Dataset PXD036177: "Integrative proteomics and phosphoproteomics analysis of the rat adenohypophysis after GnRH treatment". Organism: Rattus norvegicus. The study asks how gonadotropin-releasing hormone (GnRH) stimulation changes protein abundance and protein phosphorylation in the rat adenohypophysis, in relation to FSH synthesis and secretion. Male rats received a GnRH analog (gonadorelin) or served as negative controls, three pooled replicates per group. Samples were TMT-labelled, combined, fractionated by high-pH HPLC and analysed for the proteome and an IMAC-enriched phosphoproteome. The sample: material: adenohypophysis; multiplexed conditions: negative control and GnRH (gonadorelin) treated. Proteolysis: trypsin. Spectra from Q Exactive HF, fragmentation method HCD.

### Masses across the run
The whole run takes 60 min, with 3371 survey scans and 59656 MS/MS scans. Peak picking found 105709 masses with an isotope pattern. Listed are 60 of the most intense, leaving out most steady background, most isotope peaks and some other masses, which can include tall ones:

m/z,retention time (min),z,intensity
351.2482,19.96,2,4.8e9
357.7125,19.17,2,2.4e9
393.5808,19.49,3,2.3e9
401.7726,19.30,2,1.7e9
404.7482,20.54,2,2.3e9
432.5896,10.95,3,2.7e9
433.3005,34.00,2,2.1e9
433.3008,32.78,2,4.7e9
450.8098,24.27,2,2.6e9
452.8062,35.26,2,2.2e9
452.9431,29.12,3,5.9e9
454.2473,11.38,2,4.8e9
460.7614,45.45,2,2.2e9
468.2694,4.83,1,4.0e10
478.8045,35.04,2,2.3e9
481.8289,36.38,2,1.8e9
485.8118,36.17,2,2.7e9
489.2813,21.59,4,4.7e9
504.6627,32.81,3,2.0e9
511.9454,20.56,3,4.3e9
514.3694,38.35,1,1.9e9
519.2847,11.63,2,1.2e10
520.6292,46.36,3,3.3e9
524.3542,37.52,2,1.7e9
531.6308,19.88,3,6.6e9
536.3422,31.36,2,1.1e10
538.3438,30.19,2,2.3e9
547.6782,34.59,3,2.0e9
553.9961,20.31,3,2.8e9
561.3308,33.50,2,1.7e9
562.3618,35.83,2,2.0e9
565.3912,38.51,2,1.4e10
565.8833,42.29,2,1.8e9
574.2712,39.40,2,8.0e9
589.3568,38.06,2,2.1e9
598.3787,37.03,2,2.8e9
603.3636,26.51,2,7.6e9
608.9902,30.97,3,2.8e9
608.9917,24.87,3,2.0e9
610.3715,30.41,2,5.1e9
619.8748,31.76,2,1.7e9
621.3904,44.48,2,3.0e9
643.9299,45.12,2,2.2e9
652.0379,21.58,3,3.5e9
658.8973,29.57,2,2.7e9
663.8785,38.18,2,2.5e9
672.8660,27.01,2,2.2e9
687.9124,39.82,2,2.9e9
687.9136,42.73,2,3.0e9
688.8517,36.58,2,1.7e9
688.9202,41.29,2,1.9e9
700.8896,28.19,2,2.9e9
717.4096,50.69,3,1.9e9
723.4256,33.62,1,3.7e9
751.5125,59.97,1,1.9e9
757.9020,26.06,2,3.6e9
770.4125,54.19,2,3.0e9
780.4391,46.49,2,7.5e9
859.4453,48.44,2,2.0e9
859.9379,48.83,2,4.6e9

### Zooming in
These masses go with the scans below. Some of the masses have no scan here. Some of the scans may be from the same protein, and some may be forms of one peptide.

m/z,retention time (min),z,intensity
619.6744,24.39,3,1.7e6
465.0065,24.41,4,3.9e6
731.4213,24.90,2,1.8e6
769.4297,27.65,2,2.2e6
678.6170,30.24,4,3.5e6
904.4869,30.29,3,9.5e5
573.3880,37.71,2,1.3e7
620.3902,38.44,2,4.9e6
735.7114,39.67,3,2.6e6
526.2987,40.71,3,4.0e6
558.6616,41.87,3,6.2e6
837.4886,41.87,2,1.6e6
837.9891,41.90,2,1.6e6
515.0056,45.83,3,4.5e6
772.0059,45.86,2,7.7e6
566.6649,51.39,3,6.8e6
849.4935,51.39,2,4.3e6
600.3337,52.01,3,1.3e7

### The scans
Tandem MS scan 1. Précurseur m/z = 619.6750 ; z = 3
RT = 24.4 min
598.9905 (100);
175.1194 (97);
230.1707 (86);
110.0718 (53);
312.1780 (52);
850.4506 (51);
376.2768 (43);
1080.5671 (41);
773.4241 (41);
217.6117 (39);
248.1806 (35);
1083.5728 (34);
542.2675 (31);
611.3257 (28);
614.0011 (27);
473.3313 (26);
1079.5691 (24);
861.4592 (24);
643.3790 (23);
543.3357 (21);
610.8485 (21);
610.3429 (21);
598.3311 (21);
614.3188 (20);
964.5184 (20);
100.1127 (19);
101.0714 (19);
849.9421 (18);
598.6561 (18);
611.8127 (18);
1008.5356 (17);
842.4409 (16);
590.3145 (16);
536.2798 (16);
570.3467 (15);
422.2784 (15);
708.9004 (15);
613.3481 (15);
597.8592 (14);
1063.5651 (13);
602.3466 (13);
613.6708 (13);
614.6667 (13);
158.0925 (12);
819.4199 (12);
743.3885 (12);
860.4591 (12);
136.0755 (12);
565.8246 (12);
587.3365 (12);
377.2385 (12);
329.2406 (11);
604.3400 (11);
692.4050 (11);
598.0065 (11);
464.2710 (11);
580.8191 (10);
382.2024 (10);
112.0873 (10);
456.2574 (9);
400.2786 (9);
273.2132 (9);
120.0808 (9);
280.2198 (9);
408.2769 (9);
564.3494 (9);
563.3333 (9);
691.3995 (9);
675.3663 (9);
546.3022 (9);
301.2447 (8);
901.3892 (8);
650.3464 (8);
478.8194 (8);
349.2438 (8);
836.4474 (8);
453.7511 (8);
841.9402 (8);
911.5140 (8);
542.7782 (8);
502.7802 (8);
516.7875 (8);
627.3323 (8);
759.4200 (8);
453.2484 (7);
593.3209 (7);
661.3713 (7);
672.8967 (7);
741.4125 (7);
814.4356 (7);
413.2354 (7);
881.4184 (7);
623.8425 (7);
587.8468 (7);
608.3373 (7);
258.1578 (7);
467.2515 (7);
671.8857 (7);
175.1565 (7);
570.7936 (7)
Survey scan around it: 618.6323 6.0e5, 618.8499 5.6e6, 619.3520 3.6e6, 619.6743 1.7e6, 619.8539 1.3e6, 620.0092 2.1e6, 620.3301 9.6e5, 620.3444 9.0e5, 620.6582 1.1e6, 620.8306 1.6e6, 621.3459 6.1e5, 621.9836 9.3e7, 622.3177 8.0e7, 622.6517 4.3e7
Peak labels: 175.1194 y1 +R, 312.1780 y2 +H, 901.3892 y7, 422.2784 b3 2+ +[TMT6plex]-K[TMT6plex]QQ, 478.8194 b4 2+ +L, 543.3357 b5 2+ +E, 643.3790 b7 2+ +AE, 708.9004 b8 2+ +M, 773.4241 b9 2+ +E, 841.9402 b10 2+ +H, 158.0925 y1-NH3, 349.2438 b2-H2O 2+, 570.3467 b6-NH3 2+, 613.6708 parent-H2O 3+, 614.0011 parent-NH3 3+, 101.0714 imm Q, 110.0718 imm H, 112.0873 imm R-NH3, 230.1707 tag ion, 842.4409 b10 2+ M+1
Putative IDs: {"[TMT6plex]-K[TMT6plex]QQLEAEMEHR": "near certain"}

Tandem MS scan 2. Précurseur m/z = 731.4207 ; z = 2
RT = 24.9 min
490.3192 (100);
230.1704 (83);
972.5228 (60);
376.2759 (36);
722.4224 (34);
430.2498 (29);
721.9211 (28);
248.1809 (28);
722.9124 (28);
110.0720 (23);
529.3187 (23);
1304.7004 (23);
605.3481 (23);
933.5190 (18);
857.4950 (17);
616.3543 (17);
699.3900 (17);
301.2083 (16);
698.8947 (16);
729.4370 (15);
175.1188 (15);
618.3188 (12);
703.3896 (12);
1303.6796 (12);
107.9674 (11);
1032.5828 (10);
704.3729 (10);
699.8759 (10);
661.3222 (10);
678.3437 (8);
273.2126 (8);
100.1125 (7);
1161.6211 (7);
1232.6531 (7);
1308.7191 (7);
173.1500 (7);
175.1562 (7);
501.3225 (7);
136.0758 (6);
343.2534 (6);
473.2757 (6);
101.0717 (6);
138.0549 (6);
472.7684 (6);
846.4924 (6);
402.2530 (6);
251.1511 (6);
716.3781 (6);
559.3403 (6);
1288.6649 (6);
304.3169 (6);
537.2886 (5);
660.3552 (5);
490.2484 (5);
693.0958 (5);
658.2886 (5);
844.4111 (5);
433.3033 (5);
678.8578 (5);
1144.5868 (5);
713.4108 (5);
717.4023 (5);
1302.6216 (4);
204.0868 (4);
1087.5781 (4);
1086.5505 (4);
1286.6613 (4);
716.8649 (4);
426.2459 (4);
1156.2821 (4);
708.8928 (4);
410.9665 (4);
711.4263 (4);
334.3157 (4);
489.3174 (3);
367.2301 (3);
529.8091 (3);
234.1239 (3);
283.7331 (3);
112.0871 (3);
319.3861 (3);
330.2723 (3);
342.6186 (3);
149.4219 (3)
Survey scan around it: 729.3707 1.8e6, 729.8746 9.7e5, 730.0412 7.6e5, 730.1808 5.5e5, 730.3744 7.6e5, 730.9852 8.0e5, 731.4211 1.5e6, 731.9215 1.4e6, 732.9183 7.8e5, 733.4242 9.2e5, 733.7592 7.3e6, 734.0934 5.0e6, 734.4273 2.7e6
Peak labels: no assignments
Putative IDs: no reliable match

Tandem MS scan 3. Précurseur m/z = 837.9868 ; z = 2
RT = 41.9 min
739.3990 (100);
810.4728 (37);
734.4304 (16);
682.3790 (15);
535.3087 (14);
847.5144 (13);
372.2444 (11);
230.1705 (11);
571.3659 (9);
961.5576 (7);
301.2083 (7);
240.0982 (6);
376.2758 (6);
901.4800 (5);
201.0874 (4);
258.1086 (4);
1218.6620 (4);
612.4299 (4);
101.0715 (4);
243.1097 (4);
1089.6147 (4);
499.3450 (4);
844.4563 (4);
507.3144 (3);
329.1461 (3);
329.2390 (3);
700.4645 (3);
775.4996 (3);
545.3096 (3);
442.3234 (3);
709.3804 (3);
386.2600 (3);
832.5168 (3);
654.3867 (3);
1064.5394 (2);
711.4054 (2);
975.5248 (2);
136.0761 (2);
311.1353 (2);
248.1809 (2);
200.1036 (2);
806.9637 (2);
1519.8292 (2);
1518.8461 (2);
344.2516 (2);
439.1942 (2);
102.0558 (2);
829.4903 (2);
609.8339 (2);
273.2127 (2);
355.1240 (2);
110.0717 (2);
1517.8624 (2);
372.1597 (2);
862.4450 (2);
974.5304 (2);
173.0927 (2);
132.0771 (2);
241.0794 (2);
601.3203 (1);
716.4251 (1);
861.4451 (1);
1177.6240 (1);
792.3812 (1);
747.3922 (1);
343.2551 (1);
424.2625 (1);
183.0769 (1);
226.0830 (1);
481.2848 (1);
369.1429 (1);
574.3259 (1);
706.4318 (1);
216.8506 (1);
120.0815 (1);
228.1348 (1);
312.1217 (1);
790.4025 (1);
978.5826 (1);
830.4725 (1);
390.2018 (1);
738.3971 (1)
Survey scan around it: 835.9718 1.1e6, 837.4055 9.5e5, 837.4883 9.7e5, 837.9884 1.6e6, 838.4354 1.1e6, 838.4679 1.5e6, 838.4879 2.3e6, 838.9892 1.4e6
Peak labels: 376.2758 y1 +K[TMT6plex], 700.4645 y4 +PQV, 507.3144 y7 2+ +EAL, 390.2018 b1 +[TMT6plex]-C[Carbamidomethyl], 574.3259 b3 +AL, 790.4025 b5 +SE, 861.4451 b6 +A, 974.5304 b7 +L, 101.0715 imm Q, 102.0558 imm E, 230.1705 tag ion, 862.4450 b6 M+1
Putative IDs: {"[TMT6plex]-C[Carbamidomethyl]ALSEALPQVK[TMT6plex] as its M+1 isotope": "long shot"}

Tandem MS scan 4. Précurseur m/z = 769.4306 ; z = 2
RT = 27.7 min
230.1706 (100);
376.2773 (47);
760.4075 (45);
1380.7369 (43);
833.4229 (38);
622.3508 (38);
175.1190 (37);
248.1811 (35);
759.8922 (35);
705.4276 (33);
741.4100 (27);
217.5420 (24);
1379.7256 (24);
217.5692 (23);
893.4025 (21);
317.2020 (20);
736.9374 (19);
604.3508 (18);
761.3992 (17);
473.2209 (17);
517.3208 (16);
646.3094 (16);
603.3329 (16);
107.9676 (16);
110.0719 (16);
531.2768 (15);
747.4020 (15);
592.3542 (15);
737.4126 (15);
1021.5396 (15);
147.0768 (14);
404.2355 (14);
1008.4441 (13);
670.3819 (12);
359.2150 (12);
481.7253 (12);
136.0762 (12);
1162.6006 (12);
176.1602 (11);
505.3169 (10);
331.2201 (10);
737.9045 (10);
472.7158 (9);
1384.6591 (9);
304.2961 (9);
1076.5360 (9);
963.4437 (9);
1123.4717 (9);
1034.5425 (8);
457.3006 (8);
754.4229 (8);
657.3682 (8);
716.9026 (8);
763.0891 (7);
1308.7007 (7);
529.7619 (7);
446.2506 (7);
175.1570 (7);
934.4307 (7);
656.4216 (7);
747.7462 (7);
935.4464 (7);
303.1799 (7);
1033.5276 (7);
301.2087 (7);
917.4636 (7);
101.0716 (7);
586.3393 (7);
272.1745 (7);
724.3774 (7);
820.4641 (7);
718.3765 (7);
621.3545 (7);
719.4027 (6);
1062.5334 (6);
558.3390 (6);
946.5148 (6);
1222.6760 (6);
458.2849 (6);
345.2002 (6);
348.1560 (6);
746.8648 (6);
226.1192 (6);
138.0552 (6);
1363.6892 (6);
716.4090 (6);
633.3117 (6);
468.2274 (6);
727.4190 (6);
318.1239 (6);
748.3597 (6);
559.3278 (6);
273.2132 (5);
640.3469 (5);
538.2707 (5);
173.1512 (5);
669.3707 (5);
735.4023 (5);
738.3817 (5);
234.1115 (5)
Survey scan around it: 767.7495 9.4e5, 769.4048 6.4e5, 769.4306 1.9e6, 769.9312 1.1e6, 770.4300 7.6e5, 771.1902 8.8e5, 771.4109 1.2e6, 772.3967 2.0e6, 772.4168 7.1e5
Peak labels: 376.2773 y1 +K[TMT6plex], 505.3169 y2 +E, 592.3542 y3 +S, 705.4276 y4 +I, 820.4641 y5 +D, 1021.5396 y7 +SN, 317.2020 b1 +[TMT6plex]-S, 404.2355 b2 +S, 517.3208 b3 +L, 604.3508 b4 +S, 833.4229 b6 +ND, 946.5148 b7 +I, 1033.5276 b8 +S, 1162.6006 b9 +E, 917.4636 y6-NH3, 586.3393 b4-H2O, 230.1706 tag ion
Putative IDs: {"[TMT6plex]-SSLSNDISEK[TMT6plex]": "near certain"}

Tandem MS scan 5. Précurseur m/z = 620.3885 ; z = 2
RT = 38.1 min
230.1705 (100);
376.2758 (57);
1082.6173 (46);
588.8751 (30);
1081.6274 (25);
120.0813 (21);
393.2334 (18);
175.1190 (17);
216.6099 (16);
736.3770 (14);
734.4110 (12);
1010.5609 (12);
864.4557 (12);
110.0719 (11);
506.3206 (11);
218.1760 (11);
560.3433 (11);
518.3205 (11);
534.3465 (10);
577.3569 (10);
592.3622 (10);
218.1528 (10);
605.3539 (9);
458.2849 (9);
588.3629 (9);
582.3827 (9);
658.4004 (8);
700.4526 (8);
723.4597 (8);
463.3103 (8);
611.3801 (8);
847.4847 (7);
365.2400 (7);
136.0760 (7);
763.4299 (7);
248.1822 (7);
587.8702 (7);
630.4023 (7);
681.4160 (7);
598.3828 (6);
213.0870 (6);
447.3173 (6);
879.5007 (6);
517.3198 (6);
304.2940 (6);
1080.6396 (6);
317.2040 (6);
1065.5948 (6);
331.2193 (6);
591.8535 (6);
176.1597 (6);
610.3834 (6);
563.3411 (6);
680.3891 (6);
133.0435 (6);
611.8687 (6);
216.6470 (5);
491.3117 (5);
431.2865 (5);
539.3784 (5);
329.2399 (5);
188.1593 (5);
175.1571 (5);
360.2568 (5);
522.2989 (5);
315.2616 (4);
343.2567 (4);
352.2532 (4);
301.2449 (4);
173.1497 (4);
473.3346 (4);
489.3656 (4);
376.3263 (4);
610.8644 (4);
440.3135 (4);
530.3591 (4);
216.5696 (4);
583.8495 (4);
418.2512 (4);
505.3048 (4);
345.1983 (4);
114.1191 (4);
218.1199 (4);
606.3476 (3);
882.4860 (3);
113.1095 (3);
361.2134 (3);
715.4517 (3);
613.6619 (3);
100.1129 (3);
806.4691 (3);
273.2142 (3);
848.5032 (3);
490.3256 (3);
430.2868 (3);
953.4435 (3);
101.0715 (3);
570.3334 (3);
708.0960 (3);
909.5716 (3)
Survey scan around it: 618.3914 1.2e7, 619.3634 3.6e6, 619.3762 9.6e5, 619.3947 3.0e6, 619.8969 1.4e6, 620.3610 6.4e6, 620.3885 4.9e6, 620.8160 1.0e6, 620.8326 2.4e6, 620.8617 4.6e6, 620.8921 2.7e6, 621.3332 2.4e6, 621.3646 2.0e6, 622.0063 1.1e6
Peak labels: 376.2758 y1 +K[TMT6plex], 463.3103 y2 +S, 610.3834 y3 +F, 723.4597 y4 +L, 909.5716 y6 +SV, 331.2193 b1 +[TMT6plex]-T, 418.2512 b2 +S, 517.3198 b3 +V, 630.4023 b4 +L, 592.3622 y3-H2O, 611.3801 parent-H2O 2+, 611.8687 parent-NH3 2+, 120.0813 imm F, 230.1705 tag ion
Putative IDs: {"[TMT6plex]-TSVLFSK[TMT6plex]": "near certain"}

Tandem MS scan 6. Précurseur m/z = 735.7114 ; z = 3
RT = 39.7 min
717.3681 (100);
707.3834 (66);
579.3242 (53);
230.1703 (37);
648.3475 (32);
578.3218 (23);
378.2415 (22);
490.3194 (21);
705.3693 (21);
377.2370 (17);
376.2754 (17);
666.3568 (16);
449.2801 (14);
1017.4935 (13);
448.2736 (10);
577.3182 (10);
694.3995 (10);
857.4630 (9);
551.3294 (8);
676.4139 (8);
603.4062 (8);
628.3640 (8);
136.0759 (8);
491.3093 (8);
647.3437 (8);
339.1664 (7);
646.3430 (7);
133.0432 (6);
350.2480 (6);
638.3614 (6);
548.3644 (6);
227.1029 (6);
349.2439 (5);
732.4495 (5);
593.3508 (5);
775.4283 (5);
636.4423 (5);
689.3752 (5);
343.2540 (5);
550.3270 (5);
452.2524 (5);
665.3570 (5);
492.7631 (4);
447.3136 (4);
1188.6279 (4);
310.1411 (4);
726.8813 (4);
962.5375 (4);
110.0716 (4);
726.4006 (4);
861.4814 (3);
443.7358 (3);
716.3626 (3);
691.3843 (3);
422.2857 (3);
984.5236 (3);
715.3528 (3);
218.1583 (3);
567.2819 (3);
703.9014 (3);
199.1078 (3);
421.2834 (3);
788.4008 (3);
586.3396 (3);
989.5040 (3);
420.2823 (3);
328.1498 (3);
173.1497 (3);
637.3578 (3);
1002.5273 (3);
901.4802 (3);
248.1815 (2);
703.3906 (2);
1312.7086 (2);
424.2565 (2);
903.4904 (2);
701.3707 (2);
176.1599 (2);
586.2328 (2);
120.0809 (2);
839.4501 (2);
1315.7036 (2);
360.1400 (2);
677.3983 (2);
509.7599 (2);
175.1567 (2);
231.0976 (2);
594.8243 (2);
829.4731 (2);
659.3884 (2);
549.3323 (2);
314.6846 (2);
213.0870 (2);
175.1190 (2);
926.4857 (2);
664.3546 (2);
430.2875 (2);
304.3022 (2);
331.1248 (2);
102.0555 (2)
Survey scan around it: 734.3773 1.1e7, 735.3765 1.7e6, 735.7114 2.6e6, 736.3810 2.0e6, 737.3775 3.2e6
Peak labels: 376.2754 y1 +K[TMT6plex], 490.3194 y2 +N, 603.4062 y3 +I, 732.4495 y4 +E, 861.4814 y5 +E, 962.5375 y6 +T, 1188.6279 y8 +PE, 594.8243 y8 2+, 430.2875 b2 +[TMT6plex]-SL, 593.3508 b3 +Y, 694.3995 b4 +T, 857.4630 b5 +Y, 1017.4935 b6 +C[Carbamidomethyl], 839.4501 b5-H2O, 829.4731 a5, 989.5040 a6, 102.0555 imm E, 133.0432 imm C(cam), 136.0759 imm Y, 230.1703 tag ion
Putative IDs: {"[TMT6plex]-SLYTYC[Carbamidomethyl]PETEEINK[TMT6plex]": "very likely"}

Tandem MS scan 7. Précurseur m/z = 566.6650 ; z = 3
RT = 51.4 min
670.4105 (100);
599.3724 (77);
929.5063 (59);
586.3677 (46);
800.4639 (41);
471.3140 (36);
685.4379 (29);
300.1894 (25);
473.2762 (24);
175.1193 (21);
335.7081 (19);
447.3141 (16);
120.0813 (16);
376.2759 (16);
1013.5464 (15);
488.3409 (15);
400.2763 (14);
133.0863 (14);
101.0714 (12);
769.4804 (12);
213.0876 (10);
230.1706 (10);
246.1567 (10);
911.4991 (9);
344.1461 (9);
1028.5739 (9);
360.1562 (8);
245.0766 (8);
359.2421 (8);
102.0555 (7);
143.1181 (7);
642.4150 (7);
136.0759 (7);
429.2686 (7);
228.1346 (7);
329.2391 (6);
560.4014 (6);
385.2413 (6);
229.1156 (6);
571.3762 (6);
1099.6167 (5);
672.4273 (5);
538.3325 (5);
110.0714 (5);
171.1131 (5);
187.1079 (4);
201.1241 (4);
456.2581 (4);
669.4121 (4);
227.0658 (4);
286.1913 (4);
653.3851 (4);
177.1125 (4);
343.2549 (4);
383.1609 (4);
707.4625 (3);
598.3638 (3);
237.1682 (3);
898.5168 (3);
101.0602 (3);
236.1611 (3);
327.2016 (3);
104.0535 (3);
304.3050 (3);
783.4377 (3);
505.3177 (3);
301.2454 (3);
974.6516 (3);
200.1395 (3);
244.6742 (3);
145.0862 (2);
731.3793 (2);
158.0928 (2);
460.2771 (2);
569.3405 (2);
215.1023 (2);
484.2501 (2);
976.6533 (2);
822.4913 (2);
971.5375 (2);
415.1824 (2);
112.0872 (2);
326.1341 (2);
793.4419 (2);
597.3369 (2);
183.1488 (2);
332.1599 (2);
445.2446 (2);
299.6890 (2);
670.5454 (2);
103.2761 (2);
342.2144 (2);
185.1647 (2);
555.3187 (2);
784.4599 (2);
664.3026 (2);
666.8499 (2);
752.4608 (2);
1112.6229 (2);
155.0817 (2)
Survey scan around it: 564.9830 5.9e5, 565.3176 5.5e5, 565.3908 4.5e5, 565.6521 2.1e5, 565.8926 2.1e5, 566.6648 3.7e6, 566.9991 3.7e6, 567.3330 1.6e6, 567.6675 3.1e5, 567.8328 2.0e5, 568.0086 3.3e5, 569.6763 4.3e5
Peak labels: 175.1193 y1 +R, 246.1567 y2 +A, 359.2421 y3 +I, 586.3677 y5 +LN, 685.4379 y6 +V, 800.4639 y7 +D, 929.5063 y8 +E, 1028.5739 y9 +V, 1099.6167 y10 +A, 329.2391 b1 +[TMT6plex]-V, 400.2763 b2 +A, 471.3140 b3 +A, 599.3724 b4 +Q, 670.4105 b5 +A, 769.4804 b6 +V, 898.5168 b7 +E, 1013.5464 b8 +D, 1112.6229 b9 +V, 158.0928 y1-NH3, 342.2144 y3-NH3, 456.2581 y4-NH3, 569.3405 y5-NH3, 783.4377 y7-NH3, 911.4991 y8-H2O, 653.3851 b5-NH3, 301.2454 a1, 571.3762 a4, 642.4150 a5, 143.1181 internal-AV-CO, 171.1131 internal-AV, 187.1079 internal-DV-CO, 200.1395 internal-LN-CO, 215.1023 internal-DV, 227.0658 internal-ED-H2O, 228.1346 internal-LN, 245.0766 internal-ED, 326.1341 internal-VED-H2O, 327.2016 internal-VLN, 344.1461 internal-VED, 415.1824 internal-AVED, 101.0714 imm Q, 102.0555 imm E, 112.0872 imm R-NH3, 230.1706 tag ion
Putative IDs: {"[TMT6plex]-VAAQAVEDVLNIAR": "near certain"}

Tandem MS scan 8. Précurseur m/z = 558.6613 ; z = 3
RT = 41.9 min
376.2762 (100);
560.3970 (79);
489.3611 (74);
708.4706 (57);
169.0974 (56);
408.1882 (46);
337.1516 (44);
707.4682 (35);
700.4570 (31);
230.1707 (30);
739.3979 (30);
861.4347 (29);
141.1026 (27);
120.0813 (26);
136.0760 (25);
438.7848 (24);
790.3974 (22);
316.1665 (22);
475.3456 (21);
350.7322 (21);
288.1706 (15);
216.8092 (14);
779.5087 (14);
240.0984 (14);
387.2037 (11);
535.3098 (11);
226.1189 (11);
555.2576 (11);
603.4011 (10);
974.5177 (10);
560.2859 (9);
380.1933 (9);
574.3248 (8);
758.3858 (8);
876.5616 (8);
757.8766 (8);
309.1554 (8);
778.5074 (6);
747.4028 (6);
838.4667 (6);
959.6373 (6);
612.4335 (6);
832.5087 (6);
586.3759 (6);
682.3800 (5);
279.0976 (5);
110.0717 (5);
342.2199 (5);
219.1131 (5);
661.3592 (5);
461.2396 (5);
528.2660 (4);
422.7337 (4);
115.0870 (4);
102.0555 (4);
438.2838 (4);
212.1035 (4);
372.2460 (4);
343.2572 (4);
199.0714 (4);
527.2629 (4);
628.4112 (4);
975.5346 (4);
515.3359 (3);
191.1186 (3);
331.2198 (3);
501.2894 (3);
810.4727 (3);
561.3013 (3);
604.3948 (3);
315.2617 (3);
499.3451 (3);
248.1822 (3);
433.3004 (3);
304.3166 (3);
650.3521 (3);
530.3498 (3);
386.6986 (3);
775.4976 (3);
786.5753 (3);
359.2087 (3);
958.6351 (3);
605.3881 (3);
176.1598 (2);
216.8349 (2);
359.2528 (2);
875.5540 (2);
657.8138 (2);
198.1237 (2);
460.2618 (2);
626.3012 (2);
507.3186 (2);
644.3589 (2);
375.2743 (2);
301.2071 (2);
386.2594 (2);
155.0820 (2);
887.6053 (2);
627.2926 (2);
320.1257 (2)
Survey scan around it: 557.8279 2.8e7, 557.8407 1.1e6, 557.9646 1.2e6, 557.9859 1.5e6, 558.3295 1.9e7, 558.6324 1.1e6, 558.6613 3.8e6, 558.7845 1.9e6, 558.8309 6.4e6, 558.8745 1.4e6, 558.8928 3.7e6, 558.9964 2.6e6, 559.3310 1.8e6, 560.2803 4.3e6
Peak labels: 376.2762 y1 +K[TMT6plex], 475.3456 y2 +V, 603.4011 y3 +Q, 700.4570 y4 +P, 350.7322 y4 2+, 507.3186 y7 2+ +EAL, 461.2396 b2 +[TMT6plex]-C[Carbamidomethyl]A, 574.3248 b3 +L, 661.3592 b4 +S, 790.3974 b5 +E, 861.4347 b6 +A, 974.5177 b7 +L, 359.2528 y1-NH3, 586.3759 y3-NH3, 342.2199 y4-NH3 2+, 102.0555 imm E, 230.1707 tag ion
Putative IDs: {"[TMT6plex]-C[Carbamidomethyl]ALSEALPQVK[TMT6plex]": "near certain"}
Probable second peptide in the scan: [TMT6plex]-GVLLYGPPGC[Carbamidomethyl]GK[TMT6plex], 3+, precursor 559.33. Ions: 386.2594 b2, 433.3004 y2, 499.3451 b3, 612.4335 b4, 650.3521 y4, 747.4028 y5, 775.4976 b5

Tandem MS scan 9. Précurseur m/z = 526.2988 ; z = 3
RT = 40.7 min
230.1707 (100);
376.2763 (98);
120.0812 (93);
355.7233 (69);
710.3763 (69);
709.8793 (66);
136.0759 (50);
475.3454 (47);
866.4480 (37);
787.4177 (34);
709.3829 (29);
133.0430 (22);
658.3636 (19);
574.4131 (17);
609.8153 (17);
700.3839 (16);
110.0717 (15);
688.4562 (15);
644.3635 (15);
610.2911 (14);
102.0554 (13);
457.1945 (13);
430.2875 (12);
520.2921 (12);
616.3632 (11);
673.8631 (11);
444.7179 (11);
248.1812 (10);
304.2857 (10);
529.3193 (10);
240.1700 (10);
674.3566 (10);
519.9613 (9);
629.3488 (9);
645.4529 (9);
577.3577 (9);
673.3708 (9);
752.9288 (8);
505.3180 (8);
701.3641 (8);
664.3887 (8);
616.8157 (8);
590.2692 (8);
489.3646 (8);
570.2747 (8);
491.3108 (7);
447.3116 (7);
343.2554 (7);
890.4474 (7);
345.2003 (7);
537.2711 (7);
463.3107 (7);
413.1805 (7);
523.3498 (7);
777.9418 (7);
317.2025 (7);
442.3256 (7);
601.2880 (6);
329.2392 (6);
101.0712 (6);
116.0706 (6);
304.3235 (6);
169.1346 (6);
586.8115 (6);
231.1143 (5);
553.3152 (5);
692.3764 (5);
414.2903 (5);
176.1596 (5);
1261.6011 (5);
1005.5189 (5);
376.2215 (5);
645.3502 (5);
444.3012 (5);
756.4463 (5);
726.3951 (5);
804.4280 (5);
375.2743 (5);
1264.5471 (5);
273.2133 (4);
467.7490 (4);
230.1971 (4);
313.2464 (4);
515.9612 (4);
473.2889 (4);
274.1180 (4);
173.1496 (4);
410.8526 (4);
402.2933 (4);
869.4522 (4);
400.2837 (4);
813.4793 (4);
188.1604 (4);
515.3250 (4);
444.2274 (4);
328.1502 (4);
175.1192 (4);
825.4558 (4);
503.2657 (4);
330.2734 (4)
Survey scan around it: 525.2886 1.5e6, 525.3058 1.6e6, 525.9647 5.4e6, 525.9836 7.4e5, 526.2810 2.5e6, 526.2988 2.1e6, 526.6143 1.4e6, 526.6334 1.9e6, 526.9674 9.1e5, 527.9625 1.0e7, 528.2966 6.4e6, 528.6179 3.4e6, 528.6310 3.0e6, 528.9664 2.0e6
Peak labels: no assignments
Putative IDs: unknown
Some peaks fit a peptide that may have been co-isolated: [TMT6plex]-TIGDGNFAVVK[TMT6plex], 3+, precursor 526.98. Ions: 376.2763 y1, 444.3012 b2, 475.3454 y2, 574.4131 y3, 645.4529 y4, 673.3708 b5, 787.4177 b6, 1005.5189 b8

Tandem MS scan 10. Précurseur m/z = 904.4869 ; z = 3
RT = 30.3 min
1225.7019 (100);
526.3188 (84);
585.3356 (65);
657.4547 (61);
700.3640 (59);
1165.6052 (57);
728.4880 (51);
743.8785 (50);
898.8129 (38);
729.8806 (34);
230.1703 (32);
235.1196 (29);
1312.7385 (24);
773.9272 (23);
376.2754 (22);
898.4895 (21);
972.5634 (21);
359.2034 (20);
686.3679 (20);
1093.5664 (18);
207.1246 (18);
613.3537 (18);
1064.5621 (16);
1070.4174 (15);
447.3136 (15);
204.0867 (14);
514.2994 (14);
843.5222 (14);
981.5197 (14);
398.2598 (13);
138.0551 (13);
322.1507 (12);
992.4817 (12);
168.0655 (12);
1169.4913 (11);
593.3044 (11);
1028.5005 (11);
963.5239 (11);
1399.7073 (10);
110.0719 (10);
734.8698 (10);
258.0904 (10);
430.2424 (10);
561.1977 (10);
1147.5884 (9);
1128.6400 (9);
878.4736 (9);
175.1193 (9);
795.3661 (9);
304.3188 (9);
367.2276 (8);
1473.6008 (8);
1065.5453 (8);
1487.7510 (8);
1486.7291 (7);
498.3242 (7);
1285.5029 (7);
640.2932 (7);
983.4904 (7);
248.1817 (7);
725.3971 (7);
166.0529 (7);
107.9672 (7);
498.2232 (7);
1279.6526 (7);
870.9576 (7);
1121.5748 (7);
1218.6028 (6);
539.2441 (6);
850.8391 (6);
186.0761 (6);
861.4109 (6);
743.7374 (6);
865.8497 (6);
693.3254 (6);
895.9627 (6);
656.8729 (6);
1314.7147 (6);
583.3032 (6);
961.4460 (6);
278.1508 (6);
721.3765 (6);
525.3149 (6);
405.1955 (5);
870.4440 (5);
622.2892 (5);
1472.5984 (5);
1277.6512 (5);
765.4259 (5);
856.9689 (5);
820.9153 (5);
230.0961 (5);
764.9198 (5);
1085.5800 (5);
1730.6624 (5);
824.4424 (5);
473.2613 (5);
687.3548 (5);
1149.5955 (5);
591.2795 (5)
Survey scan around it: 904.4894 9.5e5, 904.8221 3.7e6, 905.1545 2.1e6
Peak labels: 376.2754 y1 +K[TMT6plex], 447.3136 y2 +A, 657.4547 y4 +PI, 728.4880 y5 +A, 843.5222 y6 +D, 972.5634 y7 +E, 1128.6400 y9 +GV, 1225.7019 y10 +P, 613.3537 y10 2+, 1312.7385 y11 +S, 656.8729 y11 2+, 725.3971 y12 2+ +H, 773.9272 y13 2+ +P, 824.4424 y14 2+ +T, 1093.5664 y20 2+, 398.2598 b2 +[TMT6plex]-PA, 526.3188 b3 +Q, 1064.5621 b9, 1165.6052 b10 +T, 1399.7073 b12 +PH, 700.3640 b12 2+, 1486.7291 b13 +S, 743.8785 b13 2+, 820.9153 b15 2+ +PG, 870.4440 b16 2+ +V, 992.4817 b18 2+ +ED, 764.9198 y13-H2O 2+, 1147.5884 b10-H2O, 734.8698 b13-H2O 2+, 983.4904 b18-H2O 2+, 498.3242 a3, 898.4895 parent-H2O 3+, 898.8129 parent-NH3 3+, 207.1246 internal-PH-CO, 235.1196 internal-PH, 322.1507 internal-PHS, 498.2232 internal-PGVED, 539.2441 internal-PPSAGE, 110.0719 imm H, 230.1703 tag ion, 765.4259 y13-H2O 2+ M+1
Putative IDs: {"[TMT6plex]-PAQPPSAGETPHSPGVEDAPIAK[TMT6plex]": "near certain"}

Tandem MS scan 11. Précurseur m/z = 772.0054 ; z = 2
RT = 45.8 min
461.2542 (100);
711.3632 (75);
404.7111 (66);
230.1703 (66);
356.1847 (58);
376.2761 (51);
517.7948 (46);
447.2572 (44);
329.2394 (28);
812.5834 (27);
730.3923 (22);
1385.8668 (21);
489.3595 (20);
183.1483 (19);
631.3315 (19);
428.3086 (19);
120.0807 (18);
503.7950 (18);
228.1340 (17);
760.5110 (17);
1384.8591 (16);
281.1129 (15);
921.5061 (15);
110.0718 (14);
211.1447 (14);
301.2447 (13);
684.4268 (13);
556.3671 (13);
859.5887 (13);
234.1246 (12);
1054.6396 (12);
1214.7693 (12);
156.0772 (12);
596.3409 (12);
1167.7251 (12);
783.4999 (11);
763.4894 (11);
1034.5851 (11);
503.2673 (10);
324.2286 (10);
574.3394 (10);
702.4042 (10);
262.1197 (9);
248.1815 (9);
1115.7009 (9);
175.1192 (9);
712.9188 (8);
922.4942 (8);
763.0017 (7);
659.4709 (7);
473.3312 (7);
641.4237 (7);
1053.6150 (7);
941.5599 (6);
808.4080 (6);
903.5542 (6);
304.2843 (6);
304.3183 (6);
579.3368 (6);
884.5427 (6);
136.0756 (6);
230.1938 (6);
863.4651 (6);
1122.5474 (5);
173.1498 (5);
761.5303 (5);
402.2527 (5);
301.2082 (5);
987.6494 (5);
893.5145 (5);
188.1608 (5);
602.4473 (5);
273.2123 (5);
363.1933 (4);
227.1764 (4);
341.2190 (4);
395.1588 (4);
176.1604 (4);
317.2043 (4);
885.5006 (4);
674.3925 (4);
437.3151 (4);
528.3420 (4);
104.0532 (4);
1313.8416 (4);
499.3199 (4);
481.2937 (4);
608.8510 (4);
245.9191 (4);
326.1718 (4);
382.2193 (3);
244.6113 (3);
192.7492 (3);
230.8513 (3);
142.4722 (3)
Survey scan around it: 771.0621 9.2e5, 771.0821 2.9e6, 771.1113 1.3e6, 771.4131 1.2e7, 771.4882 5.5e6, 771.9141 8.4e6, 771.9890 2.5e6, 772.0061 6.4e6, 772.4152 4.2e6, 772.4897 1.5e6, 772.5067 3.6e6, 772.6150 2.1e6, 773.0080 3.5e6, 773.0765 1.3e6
Peak labels: 376.2761 y1 +K[TMT6plex], 489.3595 y2 +L, 602.4473 y3 +I, 659.4709 y4 +G, 760.5110 y5 +T, 859.5887 y6 +V, 987.6494 y7 +Q, 1115.7009 y8 +Q, 1214.7693 y9 +V, 329.2394 b1 +[TMT6plex]-V, 428.3086 b2 +V, 556.3671 b3 +Q, 684.4268 b4 +Q, 783.4999 b5 +V, 884.5427 b6 +T, 941.5599 b7 +G, 1054.6396 b8 +I, 1167.7251 b9 +L, 301.2447 a1, 763.0017 parent-H2O 2+, 763.4894 parent-NH3 2+, 230.1703 tag ion
Putative IDs: {"[TMT6plex]-VVQQVTGILK[TMT6plex]": "near certain"}
Probable second peptide in the scan: [TMT6plex]-SGEQVPLLLK[TMT6plex], 2+, precursor 771.49. Ions: 503.2673 b3, 730.3923 b5, 812.5834 y5, 1053.6150 b8

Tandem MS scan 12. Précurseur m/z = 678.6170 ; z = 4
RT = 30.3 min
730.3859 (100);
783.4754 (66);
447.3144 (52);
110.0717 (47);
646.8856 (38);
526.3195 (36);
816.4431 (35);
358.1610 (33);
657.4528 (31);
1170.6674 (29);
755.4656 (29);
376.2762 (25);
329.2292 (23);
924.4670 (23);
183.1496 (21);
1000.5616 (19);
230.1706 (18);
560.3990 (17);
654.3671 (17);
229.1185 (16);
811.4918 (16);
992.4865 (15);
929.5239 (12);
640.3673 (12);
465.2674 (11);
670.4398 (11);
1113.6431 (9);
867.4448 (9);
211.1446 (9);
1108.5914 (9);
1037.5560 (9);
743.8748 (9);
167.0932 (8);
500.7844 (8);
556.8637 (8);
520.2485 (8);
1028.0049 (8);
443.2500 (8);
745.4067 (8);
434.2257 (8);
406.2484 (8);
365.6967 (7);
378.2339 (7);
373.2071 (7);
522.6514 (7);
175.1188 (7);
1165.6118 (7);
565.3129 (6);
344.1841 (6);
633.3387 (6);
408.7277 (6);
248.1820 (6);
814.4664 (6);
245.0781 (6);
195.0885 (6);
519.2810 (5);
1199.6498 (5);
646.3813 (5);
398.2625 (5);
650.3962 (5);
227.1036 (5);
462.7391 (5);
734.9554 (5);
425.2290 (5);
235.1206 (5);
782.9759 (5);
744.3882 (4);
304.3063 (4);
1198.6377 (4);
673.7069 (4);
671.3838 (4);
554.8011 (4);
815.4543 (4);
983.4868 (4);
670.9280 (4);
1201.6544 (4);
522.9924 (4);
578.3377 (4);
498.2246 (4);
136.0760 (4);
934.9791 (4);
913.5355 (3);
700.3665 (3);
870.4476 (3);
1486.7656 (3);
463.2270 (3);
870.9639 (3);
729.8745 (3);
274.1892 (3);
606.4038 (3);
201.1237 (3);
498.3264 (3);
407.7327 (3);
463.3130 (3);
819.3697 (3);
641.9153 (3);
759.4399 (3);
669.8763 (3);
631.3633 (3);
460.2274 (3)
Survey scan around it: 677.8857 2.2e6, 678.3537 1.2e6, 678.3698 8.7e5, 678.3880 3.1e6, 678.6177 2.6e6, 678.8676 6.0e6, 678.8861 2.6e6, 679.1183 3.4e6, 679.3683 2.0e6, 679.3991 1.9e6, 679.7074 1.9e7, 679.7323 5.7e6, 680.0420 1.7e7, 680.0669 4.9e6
The same neutral mass as scan 10, at another charge and at about the same time. Recurring here: that scan's b10, b12 2+, b13 2+, b16 2+, b18 2+, y1, y2 and y4.
Peak labels: 376.2762 y1 +K[TMT6plex], 447.3144 y2 +A, 560.3990 y3 +I, 657.4528 y4 +P, 329.2292 y4 2+, 398.2625 b2 +[TMT6plex]-PA, 526.3195 b3 +Q, 1165.6118 b10, 700.3665 b12 2+ +PH, 1486.7656 b13 +S, 743.8748 b13 2+, 870.4476 b16 2+ +PGV, 934.9791 b17 2+ +E, 992.4865 b18 2+ +D, 1028.0049 b19 2+ +A, 815.4543 y14-H2O 2+, 983.4868 b18-H2O 2+, 498.3264 a3, 498.2246 internal-PGVED, 110.0717 imm H, 230.1706 tag ion
Putative IDs: {"[TMT6plex]-PAQPPSAGETPHSPGVEDAPIAK[TMT6plex]": "near certain"}

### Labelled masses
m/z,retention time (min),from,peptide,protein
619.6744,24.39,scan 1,[TMT6plex]-K[TMT6plex]QQLEAEMEHR,Camsap2
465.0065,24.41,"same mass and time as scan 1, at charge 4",[TMT6plex]-K[TMT6plex]QQLEAEMEHR,Camsap2
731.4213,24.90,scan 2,unassigned,-
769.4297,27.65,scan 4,[TMT6plex]-SSLSNDISEK[TMT6plex],Uaca
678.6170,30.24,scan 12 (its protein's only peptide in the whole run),[TMT6plex]-PAQPPSAGETPHSPGVEDAPIAK[TMT6plex],Lima1 (rests on one peptide)
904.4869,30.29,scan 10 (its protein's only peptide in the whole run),[TMT6plex]-PAQPPSAGETPHSPGVEDAPIAK[TMT6plex],Lima1 (rests on one peptide)
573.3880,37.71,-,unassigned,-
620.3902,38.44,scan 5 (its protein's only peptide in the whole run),[TMT6plex]-TSVLFSK[TMT6plex],Brpf1 (rests on one peptide)
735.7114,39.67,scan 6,[TMT6plex]-SLYTYC[Carbamidomethyl]PETEEINK[TMT6plex],Camsap2
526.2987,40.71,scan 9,unassigned,-
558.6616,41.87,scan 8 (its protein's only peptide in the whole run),[TMT6plex]-C[Carbamidomethyl]ALSEALPQVK[TMT6plex],Zwint (rests on one peptide)
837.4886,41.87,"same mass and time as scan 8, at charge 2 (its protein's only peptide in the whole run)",[TMT6plex]-C[Carbamidomethyl]ALSEALPQVK[TMT6plex],Zwint (rests on one peptide)
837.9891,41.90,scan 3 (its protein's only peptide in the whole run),[TMT6plex]-C[Carbamidomethyl]ALSEALPQVK[TMT6plex] as its M+1 isotope (only a guess),"Zwint, if the peptide is right (rests on one peptide)"
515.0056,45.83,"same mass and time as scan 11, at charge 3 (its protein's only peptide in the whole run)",[TMT6plex]-VVQQVTGILK[TMT6plex],Slc30a5 (rests on one peptide)
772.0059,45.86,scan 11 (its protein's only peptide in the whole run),[TMT6plex]-VVQQVTGILK[TMT6plex],Slc30a5 (rests on one peptide)
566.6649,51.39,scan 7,[TMT6plex]-VAAQAVEDVLNIAR,Nadk2
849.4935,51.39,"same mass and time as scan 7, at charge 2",[TMT6plex]-VAAQAVEDVLNIAR,Nadk2
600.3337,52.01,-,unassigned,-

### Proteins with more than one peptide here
- Scans 1 and 6: 2 peptides of Calmodulin-regulated spectrin-associated protein 2 (Camsap2, D4AEC2). These scans cover residues 1178-1188 and 1392-1405 of its 1470 residues.